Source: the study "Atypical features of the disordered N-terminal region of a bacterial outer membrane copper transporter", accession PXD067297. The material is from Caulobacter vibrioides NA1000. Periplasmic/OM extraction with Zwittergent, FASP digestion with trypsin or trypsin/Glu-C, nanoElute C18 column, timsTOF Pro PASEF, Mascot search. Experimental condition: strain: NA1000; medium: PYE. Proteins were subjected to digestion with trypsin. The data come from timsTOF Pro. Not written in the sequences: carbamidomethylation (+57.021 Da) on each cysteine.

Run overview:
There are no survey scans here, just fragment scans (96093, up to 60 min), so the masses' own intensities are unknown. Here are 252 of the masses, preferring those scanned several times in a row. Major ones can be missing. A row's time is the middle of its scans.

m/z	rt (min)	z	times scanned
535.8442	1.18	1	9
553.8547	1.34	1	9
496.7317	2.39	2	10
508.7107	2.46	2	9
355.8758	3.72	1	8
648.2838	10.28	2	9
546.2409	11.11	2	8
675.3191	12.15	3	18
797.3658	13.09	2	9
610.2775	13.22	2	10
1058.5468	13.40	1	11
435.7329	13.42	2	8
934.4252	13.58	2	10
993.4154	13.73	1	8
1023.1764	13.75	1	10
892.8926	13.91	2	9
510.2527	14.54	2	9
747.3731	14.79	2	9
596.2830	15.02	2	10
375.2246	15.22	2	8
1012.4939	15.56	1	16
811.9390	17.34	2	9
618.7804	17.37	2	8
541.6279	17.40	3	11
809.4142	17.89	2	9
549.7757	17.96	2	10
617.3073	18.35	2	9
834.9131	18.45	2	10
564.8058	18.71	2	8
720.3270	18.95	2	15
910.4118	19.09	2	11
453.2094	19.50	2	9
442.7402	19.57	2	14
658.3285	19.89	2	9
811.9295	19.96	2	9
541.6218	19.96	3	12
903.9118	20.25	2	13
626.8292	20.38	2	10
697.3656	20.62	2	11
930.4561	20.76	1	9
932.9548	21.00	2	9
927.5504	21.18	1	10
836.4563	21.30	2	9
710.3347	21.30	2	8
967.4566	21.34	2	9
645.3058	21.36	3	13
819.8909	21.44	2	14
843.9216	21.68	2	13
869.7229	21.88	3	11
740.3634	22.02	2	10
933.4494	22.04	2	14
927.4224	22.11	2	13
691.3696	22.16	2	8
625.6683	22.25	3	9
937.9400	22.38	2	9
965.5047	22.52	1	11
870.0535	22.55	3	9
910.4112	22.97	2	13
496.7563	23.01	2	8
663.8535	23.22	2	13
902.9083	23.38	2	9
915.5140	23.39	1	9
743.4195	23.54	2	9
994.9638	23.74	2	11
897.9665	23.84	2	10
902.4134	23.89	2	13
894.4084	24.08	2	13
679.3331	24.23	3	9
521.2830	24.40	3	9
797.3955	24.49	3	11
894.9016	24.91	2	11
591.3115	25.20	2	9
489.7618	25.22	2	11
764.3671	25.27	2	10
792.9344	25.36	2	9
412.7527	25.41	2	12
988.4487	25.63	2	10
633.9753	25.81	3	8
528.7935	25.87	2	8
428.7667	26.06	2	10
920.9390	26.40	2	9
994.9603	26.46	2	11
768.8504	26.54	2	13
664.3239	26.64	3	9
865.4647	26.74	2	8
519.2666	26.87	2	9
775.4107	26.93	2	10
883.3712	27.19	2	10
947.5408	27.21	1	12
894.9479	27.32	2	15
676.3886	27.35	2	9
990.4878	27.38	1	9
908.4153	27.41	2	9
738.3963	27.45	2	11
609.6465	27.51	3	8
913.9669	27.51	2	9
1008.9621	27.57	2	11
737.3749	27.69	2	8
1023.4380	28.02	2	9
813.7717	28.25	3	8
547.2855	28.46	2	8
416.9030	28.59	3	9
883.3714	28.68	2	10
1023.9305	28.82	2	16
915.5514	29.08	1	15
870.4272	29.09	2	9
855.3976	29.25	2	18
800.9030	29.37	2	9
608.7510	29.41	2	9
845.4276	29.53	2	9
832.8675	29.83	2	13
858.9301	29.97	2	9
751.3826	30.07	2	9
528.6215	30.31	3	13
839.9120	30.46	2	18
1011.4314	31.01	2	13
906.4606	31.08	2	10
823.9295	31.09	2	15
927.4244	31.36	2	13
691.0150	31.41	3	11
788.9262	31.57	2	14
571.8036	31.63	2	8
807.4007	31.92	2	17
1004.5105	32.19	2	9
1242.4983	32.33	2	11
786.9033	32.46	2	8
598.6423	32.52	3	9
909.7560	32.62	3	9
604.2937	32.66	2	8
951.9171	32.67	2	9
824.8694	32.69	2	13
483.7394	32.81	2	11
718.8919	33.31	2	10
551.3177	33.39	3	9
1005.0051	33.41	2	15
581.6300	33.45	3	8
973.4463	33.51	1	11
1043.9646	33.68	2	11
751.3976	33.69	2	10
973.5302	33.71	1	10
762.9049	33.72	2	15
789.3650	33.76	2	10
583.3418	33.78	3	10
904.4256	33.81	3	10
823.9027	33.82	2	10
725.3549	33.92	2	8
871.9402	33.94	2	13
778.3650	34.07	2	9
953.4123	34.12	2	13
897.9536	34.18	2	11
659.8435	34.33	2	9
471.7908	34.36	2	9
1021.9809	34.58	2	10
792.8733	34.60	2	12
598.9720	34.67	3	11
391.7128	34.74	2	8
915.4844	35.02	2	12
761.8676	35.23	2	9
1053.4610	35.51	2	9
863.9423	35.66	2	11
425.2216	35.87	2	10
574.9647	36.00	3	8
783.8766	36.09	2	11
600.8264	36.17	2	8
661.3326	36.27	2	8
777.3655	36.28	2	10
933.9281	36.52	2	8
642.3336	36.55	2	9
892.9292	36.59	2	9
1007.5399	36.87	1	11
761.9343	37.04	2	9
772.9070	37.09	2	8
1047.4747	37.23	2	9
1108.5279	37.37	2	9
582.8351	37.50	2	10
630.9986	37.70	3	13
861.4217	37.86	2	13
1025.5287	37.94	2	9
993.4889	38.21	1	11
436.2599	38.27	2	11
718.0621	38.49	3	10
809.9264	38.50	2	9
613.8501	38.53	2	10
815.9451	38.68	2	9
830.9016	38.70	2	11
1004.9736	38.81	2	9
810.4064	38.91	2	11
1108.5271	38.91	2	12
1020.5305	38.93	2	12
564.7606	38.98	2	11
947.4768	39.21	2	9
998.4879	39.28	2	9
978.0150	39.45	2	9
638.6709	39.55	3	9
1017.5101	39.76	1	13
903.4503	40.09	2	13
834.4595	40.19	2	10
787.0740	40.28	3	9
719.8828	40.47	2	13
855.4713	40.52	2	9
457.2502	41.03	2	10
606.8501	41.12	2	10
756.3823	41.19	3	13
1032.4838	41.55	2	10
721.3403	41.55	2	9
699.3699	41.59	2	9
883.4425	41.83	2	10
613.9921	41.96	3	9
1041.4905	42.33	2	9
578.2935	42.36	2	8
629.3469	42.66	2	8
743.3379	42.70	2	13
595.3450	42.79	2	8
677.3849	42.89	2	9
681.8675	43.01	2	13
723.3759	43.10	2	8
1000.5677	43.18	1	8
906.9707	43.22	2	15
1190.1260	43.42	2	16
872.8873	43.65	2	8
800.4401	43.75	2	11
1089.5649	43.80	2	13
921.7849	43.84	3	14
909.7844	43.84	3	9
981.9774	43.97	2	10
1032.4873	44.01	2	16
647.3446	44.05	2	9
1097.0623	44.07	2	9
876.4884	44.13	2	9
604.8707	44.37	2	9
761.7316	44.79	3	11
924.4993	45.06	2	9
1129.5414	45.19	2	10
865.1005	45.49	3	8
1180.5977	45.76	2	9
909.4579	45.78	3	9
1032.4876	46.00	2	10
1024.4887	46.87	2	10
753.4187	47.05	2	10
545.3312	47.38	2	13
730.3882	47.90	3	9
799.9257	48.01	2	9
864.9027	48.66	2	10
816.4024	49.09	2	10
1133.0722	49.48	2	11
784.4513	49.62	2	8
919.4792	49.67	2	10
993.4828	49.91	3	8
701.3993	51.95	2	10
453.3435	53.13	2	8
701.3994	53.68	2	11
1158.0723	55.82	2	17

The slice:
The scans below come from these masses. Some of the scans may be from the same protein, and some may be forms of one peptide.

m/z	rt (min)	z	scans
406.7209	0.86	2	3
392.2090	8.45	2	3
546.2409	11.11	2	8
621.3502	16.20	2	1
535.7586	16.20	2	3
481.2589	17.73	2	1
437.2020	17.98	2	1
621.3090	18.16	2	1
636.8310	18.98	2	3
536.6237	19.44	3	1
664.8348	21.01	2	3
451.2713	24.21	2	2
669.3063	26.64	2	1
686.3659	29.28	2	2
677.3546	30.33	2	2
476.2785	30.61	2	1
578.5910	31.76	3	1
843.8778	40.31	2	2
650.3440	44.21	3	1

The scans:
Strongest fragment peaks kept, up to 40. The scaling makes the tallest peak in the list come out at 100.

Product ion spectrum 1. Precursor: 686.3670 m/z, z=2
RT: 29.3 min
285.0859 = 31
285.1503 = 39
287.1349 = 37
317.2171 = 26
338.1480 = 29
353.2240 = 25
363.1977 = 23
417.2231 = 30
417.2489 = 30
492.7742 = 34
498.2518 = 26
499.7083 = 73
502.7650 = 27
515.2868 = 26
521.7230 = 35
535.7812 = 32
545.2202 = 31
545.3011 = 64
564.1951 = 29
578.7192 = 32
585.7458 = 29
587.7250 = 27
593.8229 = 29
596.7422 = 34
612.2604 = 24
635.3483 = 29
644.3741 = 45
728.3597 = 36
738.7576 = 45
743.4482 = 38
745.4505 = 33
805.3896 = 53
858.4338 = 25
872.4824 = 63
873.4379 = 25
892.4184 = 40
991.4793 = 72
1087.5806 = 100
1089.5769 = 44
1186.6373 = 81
Best match: NAVSQEVVQIER
Estimated confidence: firm, 99%
Other possibilities: nothing close
Fragment annotation: 285.15 (b3); 287.13 (y2-NH3); 417.25 (y3); 535.78 (y9-NH3^2); 545.30 (y4); 593.82 (y10^2); 612.26 (b6-NH3); 644.37 (y5); 728.36 (b7); 743.45 (y6); 872.48 (y7); 1087.58 (y9); 1186.64 (y10)

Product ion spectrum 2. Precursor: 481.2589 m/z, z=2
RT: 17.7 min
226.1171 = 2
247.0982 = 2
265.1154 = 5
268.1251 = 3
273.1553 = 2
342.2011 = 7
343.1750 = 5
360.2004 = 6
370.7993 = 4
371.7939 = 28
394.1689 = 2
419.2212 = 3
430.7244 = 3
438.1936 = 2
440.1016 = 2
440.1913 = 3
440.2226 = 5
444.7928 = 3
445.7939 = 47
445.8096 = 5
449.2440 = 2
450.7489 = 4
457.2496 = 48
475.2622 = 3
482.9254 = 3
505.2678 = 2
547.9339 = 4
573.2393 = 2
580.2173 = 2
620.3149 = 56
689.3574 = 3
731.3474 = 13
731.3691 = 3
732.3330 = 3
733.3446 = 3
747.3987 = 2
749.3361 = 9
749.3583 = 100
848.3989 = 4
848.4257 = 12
Best match: LVEYPQGR
Estimated confidence: firm, 99%
Other possibilities: nothing close
Fragment annotation: 226.12 (int PQ); 342.20 (b3); 343.18 (y3-NH3); 360.20 (y3); 440.22 (y4-NH3); 457.25 (y4); 505.27 (b4); 620.31 (y5); 731.35 (y6-H2O); 732.33 (y6-NH3); 749.36 (y6); 848.43 (y7)

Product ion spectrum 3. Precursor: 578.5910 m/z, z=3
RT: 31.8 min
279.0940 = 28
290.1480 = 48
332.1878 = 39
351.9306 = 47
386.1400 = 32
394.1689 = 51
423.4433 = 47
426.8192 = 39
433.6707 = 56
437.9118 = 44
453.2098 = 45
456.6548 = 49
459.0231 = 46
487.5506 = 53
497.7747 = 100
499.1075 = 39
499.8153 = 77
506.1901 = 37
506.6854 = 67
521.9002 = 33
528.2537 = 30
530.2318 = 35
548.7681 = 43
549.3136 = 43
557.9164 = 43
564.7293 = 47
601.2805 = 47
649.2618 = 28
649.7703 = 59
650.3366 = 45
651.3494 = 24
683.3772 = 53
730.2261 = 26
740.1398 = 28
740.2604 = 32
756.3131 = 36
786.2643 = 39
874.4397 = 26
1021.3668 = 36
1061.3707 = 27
Best match: none found

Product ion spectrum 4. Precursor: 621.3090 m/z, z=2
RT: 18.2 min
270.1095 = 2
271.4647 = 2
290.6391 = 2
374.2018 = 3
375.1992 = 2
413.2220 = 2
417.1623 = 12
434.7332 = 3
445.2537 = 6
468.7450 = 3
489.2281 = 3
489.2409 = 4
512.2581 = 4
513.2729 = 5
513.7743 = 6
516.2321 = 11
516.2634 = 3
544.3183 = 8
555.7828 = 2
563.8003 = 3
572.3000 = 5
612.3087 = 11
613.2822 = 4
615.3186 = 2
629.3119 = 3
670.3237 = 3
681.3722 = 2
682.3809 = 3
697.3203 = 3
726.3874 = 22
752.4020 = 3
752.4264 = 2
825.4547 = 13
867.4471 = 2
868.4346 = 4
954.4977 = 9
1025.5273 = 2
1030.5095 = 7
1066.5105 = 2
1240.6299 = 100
Best match: DTAEVITHAER
Estimated confidence: firm, 99%
Other possibilities: nothing close
Fragment annotation: 270.11 (b3-H2O); 375.20 (y3); 417.16 (b4); 468.75 (y8-H2O^2); 512.26 (y4); 513.27 (y9^2); 516.23 (b5); 563.80 (y10^2); 612.31 (parent-H2O^2); 629.31 (b6); 726.39 (y6); 825.45 (y7); 954.50 (y8); 1025.53 (y9)

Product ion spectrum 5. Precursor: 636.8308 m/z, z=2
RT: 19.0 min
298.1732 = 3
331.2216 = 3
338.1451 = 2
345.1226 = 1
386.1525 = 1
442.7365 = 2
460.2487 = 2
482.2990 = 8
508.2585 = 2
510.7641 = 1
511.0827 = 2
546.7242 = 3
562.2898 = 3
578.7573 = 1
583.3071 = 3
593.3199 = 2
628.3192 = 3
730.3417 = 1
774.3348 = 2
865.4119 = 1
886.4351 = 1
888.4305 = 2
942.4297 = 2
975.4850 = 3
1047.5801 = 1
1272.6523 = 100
Best match: SPLAIESDERR
Estimated confidence: good, 90%
Other possibilities: nothing close
Fragment annotation: 298.17 (b3); 331.22 (y2); 482.30 (b5); 593.32 (y10^2); 628.32 (parent-NH3^2); 774.33 (y6-NH3); 886.44 (y7-H2O); 942.43 (b9); 975.49 (y8); 1272.65 (parent)

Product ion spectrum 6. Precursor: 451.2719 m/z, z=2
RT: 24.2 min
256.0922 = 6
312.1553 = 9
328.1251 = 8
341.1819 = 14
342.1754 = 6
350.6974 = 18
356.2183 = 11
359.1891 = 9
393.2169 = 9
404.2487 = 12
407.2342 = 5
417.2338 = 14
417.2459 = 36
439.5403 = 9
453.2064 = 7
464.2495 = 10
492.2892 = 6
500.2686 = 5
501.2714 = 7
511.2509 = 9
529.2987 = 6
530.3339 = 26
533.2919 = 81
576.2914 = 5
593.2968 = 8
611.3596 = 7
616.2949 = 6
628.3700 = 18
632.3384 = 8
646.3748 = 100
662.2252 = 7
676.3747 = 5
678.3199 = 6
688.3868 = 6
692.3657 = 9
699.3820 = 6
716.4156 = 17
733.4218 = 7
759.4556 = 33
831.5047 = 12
Best match: AAIIESGIK
Estimated confidence: firm, 99%
Other possibilities: nothing close
Fragment annotation: 356.22 (int IIE); 404.25 (y4); 407.23 (y8-NH3^2); 533.29 (y5); 628.37 (y6-H2O); 646.37 (y6); 759.46 (y7)

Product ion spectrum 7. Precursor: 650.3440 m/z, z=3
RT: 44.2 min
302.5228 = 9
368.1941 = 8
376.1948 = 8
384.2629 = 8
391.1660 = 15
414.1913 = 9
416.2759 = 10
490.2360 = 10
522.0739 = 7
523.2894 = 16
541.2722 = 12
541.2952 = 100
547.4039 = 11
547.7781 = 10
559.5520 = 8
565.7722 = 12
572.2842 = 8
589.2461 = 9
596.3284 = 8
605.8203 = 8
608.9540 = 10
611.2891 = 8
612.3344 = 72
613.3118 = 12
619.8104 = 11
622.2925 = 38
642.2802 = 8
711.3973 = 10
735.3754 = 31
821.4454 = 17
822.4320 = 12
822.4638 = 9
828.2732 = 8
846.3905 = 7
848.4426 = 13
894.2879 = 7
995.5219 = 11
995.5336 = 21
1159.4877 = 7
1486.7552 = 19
Best match: DQHLQILFDQVAPPEAK
Estimated confidence: good, 90%
Other possibilities: nothing close
Fragment annotation: 368.19 (b6^2); 523.29 (y5-H2O); 541.30 (y5); 611.29 (b10-NH3^2); 612.33 (y6); 619.81 (b10^2); 622.29 (b5); 711.40 (y7); 735.38 (b6); 821.45 (y8-H2O); 822.43 (y8-NH3); 995.53 (b8)

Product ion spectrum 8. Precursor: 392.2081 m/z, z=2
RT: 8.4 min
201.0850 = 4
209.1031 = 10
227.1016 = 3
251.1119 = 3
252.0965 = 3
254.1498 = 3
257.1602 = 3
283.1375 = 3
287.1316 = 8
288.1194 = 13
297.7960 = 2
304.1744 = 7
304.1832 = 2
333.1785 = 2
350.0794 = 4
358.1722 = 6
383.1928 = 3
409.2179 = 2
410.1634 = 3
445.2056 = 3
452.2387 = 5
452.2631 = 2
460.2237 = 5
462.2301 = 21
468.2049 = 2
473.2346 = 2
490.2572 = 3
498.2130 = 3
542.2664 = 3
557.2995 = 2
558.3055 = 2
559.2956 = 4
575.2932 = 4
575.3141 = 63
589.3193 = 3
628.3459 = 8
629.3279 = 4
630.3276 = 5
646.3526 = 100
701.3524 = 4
Best match: HALSAER
Estimated confidence: firm, 99%
Other possibilities: nothing close
Fragment annotation: 201.09 (int AE); 209.10 (b2); 287.13 (y2-NH3); 288.12 (int SAE); 304.17 (b3-H2O); 358.17 (y3-NH3); 409.22 (b4); 445.21 (y4-NH3); 462.23 (y4); 557.30 (y5-H2O); 575.31 (y5); 628.35 (y6-H2O); 629.33 (y6-NH3); 646.35 (y6)

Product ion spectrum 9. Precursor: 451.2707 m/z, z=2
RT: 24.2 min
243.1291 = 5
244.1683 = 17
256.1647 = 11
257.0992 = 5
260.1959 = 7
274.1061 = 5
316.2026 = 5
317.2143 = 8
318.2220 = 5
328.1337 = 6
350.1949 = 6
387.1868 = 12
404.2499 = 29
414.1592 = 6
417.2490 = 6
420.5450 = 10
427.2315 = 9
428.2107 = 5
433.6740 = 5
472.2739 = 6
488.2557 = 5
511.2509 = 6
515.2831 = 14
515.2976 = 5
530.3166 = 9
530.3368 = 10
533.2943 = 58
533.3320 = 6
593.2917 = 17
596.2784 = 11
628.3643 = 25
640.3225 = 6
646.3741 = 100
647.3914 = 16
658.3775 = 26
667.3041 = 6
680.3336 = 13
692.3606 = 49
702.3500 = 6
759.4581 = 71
The same precursor as scan 6 and at about the same time. The peaks in common include scan 6's y4, y5, y6 and y7.
Best match: AAIIESGIK
Estimated confidence: firm, 99%
Other possibilities: nothing close
Fragment annotation: 256.16 (b3); 260.20 (y2); 317.21 (y3); 387.19 (int IESG); 404.25 (y4); 515.28 (y5-H2O); 533.29 (y5); 628.36 (y6-H2O); 646.37 (y6); 759.46 (y7)

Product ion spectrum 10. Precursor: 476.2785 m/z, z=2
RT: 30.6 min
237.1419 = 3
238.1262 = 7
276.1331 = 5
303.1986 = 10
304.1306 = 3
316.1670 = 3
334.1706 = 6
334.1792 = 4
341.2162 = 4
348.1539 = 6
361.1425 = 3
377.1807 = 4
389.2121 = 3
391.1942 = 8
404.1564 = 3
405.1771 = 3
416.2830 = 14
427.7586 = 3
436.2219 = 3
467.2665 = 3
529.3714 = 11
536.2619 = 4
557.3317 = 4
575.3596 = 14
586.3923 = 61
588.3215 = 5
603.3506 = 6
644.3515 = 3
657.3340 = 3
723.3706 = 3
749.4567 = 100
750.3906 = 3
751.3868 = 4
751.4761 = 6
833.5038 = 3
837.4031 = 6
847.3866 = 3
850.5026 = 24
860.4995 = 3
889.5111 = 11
Best match: TTYGIIGVK
Estimated confidence: firm, 99%
Other possibilities: nothing close
Fragment annotation: 303.20 (y3); 341.22 (int GIIG); 348.15 (b3-H2O); 405.18 (b4-H2O); 416.28 (y4); 467.27 (parent-H2O^2); 529.37 (y5); 586.39 (y6); 749.46 (y7); 850.50 (y8)

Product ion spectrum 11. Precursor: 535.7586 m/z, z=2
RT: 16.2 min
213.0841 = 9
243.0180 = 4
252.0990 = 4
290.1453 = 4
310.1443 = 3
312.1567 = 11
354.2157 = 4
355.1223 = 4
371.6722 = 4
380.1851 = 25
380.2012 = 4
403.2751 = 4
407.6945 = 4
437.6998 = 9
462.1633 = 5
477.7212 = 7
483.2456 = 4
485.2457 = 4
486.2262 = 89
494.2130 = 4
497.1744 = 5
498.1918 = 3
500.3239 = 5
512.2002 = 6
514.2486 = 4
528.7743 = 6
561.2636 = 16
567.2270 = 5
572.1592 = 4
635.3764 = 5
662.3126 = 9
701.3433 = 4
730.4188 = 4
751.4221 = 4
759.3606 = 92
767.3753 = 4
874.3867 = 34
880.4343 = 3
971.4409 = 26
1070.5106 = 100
Best match: VPDPTAEADR
Estimated confidence: firm, 99%
Other possibilities: nothing close
Fragment annotation: 290.15 (y2); 312.16 (b3); 371.67 (y7-NH3^2); 380.19 (y7^2); 437.70 (y8^2); 486.23 (y9^2); 561.26 (y5); 662.31 (y6); 759.36 (y7); 874.39 (y8); 971.44 (y9); 1070.51 (parent)

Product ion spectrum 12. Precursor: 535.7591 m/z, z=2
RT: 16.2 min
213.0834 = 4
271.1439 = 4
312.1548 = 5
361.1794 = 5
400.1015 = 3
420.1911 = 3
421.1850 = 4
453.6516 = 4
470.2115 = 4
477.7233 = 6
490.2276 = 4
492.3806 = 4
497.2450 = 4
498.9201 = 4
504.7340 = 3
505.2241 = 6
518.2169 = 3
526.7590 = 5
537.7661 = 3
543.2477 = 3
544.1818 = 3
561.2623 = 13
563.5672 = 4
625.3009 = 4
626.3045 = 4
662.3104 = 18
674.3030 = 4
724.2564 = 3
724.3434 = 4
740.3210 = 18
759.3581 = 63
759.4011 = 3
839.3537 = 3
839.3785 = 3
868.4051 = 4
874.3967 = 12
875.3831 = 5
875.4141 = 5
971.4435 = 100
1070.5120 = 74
Same precursor as scan 11 and at about the same time. The peaks in common include scan 11's b3, y5, y6, y7, y8 and y9.
Best match: VPDPTAEADR
Estimated confidence: firm, 99%
Other possibilities: nothing close
Fragment annotation: 312.15 (b3); 361.18 (y3); 490.23 (y4); 526.76 (parent-H2O^2); 543.25 (y5-H2O); 561.26 (y5); 662.31 (y6); 759.36 (y7); 874.40 (y8); 971.44 (y9); 1070.51 (parent)

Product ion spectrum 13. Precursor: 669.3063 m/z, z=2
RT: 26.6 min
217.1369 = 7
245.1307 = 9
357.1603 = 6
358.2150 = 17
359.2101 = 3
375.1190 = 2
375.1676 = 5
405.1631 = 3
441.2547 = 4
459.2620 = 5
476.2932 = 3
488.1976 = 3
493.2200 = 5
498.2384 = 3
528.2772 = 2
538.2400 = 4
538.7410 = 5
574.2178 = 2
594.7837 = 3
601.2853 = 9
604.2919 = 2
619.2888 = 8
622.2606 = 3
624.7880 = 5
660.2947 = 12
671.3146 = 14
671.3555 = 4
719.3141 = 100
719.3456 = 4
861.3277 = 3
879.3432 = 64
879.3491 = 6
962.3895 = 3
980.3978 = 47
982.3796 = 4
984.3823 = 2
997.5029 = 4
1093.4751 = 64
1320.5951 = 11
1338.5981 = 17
Best match: MILTCPECASR
Estimated confidence: firm, 99%
Other possibilities: nothing close
Fragment annotation: 217.14 (a2); 245.13 (b2); 357.16 (int LTC-H2O); 358.22 (b3); 375.17 (int LTC); 441.25 (b4-H2O); 459.26 (b4); 493.22 (y4); 538.24 (y9-H2O^2); 538.74 (y9-H2O^2 13C); 594.78 (y10-H2O^2); 601.29 (b5-H2O); 619.29 (b5); 622.26 (y5); 660.29 (parent-H2O^2); 719.31 (y6); 861.33 (y7-H2O); 879.34 (y7); 962.39 (y8-H2O); 980.40 (y8); 1093.48 (y9)

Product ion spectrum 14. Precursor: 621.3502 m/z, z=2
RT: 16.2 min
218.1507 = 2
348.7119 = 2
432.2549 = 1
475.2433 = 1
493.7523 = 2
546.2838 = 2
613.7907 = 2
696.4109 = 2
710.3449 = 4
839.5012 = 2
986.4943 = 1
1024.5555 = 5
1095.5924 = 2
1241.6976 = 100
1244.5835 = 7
Best match: RVAGQLAAAADAK
Estimated confidence: good, 90%
Other possibilities: nothing close
Fragment annotation: 218.15 (y2); 348.71 (b7^2); 546.28 (y6); 696.41 (b7); 1024.56 (b11); 1095.59 (b12); 1241.70 (parent)

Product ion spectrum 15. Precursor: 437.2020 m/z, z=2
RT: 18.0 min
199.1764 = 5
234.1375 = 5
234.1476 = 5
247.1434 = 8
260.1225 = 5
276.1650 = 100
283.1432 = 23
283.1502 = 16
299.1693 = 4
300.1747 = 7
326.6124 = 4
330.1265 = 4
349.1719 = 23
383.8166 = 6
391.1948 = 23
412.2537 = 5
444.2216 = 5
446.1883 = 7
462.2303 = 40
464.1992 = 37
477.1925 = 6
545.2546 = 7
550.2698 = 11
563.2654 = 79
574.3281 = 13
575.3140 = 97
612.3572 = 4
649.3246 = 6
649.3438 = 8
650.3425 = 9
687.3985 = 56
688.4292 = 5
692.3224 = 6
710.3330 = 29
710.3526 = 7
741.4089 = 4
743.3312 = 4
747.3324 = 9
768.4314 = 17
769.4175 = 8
Best match: YFVDDSK
Estimated confidence: firm, 99%
Other possibilities: nothing close
Fragment annotation: 234.15 (y2); 283.14 (a2); 349.17 (y3); 446.19 (y4-H2O); 464.20 (y4); 545.25 (y5-H2O); 563.27 (y5); 692.32 (y6-H2O); 710.33 (y6)

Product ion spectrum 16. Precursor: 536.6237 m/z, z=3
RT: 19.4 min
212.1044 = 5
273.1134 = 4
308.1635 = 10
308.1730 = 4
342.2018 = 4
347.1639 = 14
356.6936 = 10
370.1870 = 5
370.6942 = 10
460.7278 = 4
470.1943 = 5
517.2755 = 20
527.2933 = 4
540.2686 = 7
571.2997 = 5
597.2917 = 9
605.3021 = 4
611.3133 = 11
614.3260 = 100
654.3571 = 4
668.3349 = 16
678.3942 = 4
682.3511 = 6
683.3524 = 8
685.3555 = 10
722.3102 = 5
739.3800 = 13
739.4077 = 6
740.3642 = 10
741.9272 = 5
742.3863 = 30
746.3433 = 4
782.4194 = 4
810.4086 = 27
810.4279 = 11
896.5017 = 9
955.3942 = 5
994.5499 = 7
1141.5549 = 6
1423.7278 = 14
Best match: LAPGKGEAAAGAPGLGDR
Estimated confidence: good, 90%
Other possibilities: nothing close
Fragment annotation: 347.16 (y3); 517.28 (y5); 597.29 (y6-NH3); 614.33 (y6); 668.33 (y7-NH3); 685.36 (y7); 739.38 (y17-NH3^2); 742.39 (y8); 994.55 (b12); 1141.55 (y13); 1423.73 (y16)

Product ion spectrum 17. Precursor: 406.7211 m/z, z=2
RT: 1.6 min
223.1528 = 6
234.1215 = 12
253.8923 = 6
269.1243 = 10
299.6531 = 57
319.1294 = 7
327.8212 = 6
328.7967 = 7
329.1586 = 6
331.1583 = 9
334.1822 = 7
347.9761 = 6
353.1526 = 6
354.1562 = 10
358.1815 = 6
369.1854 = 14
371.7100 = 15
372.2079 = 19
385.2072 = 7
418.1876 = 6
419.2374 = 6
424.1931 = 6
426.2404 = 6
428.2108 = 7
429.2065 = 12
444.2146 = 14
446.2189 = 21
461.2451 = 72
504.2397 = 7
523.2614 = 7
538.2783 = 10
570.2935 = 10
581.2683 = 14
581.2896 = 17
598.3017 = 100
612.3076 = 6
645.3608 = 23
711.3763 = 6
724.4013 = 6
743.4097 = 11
Best match: TLHNTAR
Estimated confidence: good, 90%
Other possibilities: nothing close
Fragment annotation: 299.65 (y5^2); 334.18 (b3-H2O); 424.19 (int HNTA); 444.21 (y4-NH3); 461.25 (y4); 581.29 (y5-NH3); 598.30 (y5); 711.38 (y6)

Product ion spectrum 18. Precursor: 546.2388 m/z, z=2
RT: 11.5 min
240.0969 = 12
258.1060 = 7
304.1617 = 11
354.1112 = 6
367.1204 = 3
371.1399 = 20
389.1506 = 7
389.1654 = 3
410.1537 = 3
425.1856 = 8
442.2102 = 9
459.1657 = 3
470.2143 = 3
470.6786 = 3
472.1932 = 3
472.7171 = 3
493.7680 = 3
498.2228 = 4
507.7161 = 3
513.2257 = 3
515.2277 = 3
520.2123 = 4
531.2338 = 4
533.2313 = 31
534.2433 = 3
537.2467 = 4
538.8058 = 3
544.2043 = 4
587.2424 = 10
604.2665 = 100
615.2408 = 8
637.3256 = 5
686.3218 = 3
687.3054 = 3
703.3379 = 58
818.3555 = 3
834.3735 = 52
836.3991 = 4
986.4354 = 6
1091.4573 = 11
Best match: EQMVANDER
Estimated confidence: good, 90%
Other possibilities: nothing close
Fragment annotation: 240.10 (b2-H2O); 258.11 (b2); 304.16 (y2); 371.14 (b3-H2O); 389.15 (b3); 470.21 (b4-H2O); 472.72 (y8-H2O^2); 515.23 (y4-H2O); 533.23 (y4); 537.25 (parent-H2O^2); 587.24 (y5-NH3); 604.27 (y5); 686.32 (y6-NH3); 703.34 (y6); 834.37 (y7)

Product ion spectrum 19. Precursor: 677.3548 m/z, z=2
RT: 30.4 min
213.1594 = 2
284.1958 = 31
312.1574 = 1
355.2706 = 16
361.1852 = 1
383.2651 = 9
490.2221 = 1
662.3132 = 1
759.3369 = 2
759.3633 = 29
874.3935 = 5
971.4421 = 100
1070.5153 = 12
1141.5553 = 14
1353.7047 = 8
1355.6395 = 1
Against scan 12, this peptide measures about 283.19 Da heavier. The peaks in common include that scan's y3, y4, y6, y7, y8 and y9.
Best match: LVAVPDPTAEADR
Estimated confidence: firm, 99%
Other possibilities: nothing close
Fragment annotation: 213.16 (b2); 284.20 (b3); 312.16 (int VPD); 355.27 (a4); 361.19 (y3); 383.27 (b4); 490.22 (y4); 662.31 (y6); 759.36 (y7); 874.39 (y8); 971.44 (y9); 1070.52 (y10); 1141.56 (y11); 1353.70 (parent)

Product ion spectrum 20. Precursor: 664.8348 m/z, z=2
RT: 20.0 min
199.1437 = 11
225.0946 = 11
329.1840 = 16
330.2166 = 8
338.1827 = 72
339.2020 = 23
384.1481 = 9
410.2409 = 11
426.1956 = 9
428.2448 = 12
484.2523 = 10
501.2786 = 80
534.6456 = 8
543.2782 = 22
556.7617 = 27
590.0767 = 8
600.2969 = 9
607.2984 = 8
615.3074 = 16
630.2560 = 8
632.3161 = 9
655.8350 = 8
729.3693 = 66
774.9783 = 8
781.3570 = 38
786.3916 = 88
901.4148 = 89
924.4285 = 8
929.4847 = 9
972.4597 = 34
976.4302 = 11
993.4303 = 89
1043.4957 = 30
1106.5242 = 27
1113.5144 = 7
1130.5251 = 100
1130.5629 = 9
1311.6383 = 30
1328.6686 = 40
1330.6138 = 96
Best match: no peptide assigned

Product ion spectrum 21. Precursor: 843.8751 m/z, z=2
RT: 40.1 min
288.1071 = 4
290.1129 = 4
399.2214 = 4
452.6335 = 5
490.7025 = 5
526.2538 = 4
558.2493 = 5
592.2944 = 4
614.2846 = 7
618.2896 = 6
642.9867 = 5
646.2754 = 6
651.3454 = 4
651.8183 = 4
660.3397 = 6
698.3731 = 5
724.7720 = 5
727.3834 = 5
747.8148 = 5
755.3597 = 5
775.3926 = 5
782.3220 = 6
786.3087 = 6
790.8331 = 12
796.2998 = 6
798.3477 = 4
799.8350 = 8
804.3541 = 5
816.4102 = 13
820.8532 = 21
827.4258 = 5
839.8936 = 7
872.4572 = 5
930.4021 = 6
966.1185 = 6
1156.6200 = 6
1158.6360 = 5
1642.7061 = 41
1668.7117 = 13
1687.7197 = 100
Best match: none found

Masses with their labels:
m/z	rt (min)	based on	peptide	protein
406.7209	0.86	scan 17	TLHNTAR	Nitropropane dioxygenase/trans-enoyl-CoA reductase family (A0A0H3CC85)
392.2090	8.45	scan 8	HALSAER	Nitropropane dioxygenase/trans-enoyl-CoA reductase family (A0A0H3CC85)
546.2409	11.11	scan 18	EQMVANDER	Nitropropane dioxygenase/trans-enoyl-CoA reductase family (A0A0H3CC85)
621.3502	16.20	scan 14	RVAGQLAAAADAK	zitP
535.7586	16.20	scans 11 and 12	VPDPTAEADR	Uncharacterized protein (A0A0H3C776)
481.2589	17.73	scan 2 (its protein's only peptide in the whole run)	LVEYPQGR	WbqC-like family protein (A0A0H3CBX5) (rests on one peptide)
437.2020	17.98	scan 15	YFVDDSK	zitP
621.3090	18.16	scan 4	DTAEVITHAER	rnr
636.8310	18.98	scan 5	SPLAIESDERR	rnr
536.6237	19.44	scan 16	LAPGKGEAAAGAPGLGDR	rnr
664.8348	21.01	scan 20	unknown	-
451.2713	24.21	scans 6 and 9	AAIIESGIK	Nitropropane dioxygenase/trans-enoyl-CoA reductase family (A0A0H3CC85)
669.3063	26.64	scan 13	MILTCPECASR	zitP
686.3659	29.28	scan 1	NAVSQEVVQIER	Nitropropane dioxygenase/trans-enoyl-CoA reductase family (A0A0H3CC85)
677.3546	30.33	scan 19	LVAVPDPTAEADR	Uncharacterized protein (A0A0H3C776)
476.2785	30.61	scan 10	TTYGIIGVK	rpsC
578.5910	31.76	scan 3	unknown	-
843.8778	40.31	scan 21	unknown	-
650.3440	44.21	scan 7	DQHLQILFDQVAPPEAK	Uncharacterized protein (A0A0H3C776)

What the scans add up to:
- Scans 1, 6, 8, 9, 17 and 18: 5 peptides of Nitropropane dioxygenase/trans-enoyl-CoA reductase family (CCNA_03085, A0A0H3CC85). These scans cover residues 89-97, 129-135, 217-225, 233-239 and 243-254 of its 325 residues.
- Scans 4, 5 and 16: 3 peptides of Ribonuclease R (rnr, A0A0H3CAS2). These scans cover residues 113-130, 430-440 and 607-617 of its 760 residues.
- Scans 7, 11, 12 and 19: 3 peptides of Uncharacterized protein (CCNA_01135, A0A0H3C776). These scans cover residues 9-21 and 85-101 of its 105 residues.
- Scans 13, 14 and 15: 3 peptides of Zinc-finger pilus regulatory protein ZitP (zitP, A0A0H3CAB7). These scans cover residues 9-26 and 214-226 of its 319 residues.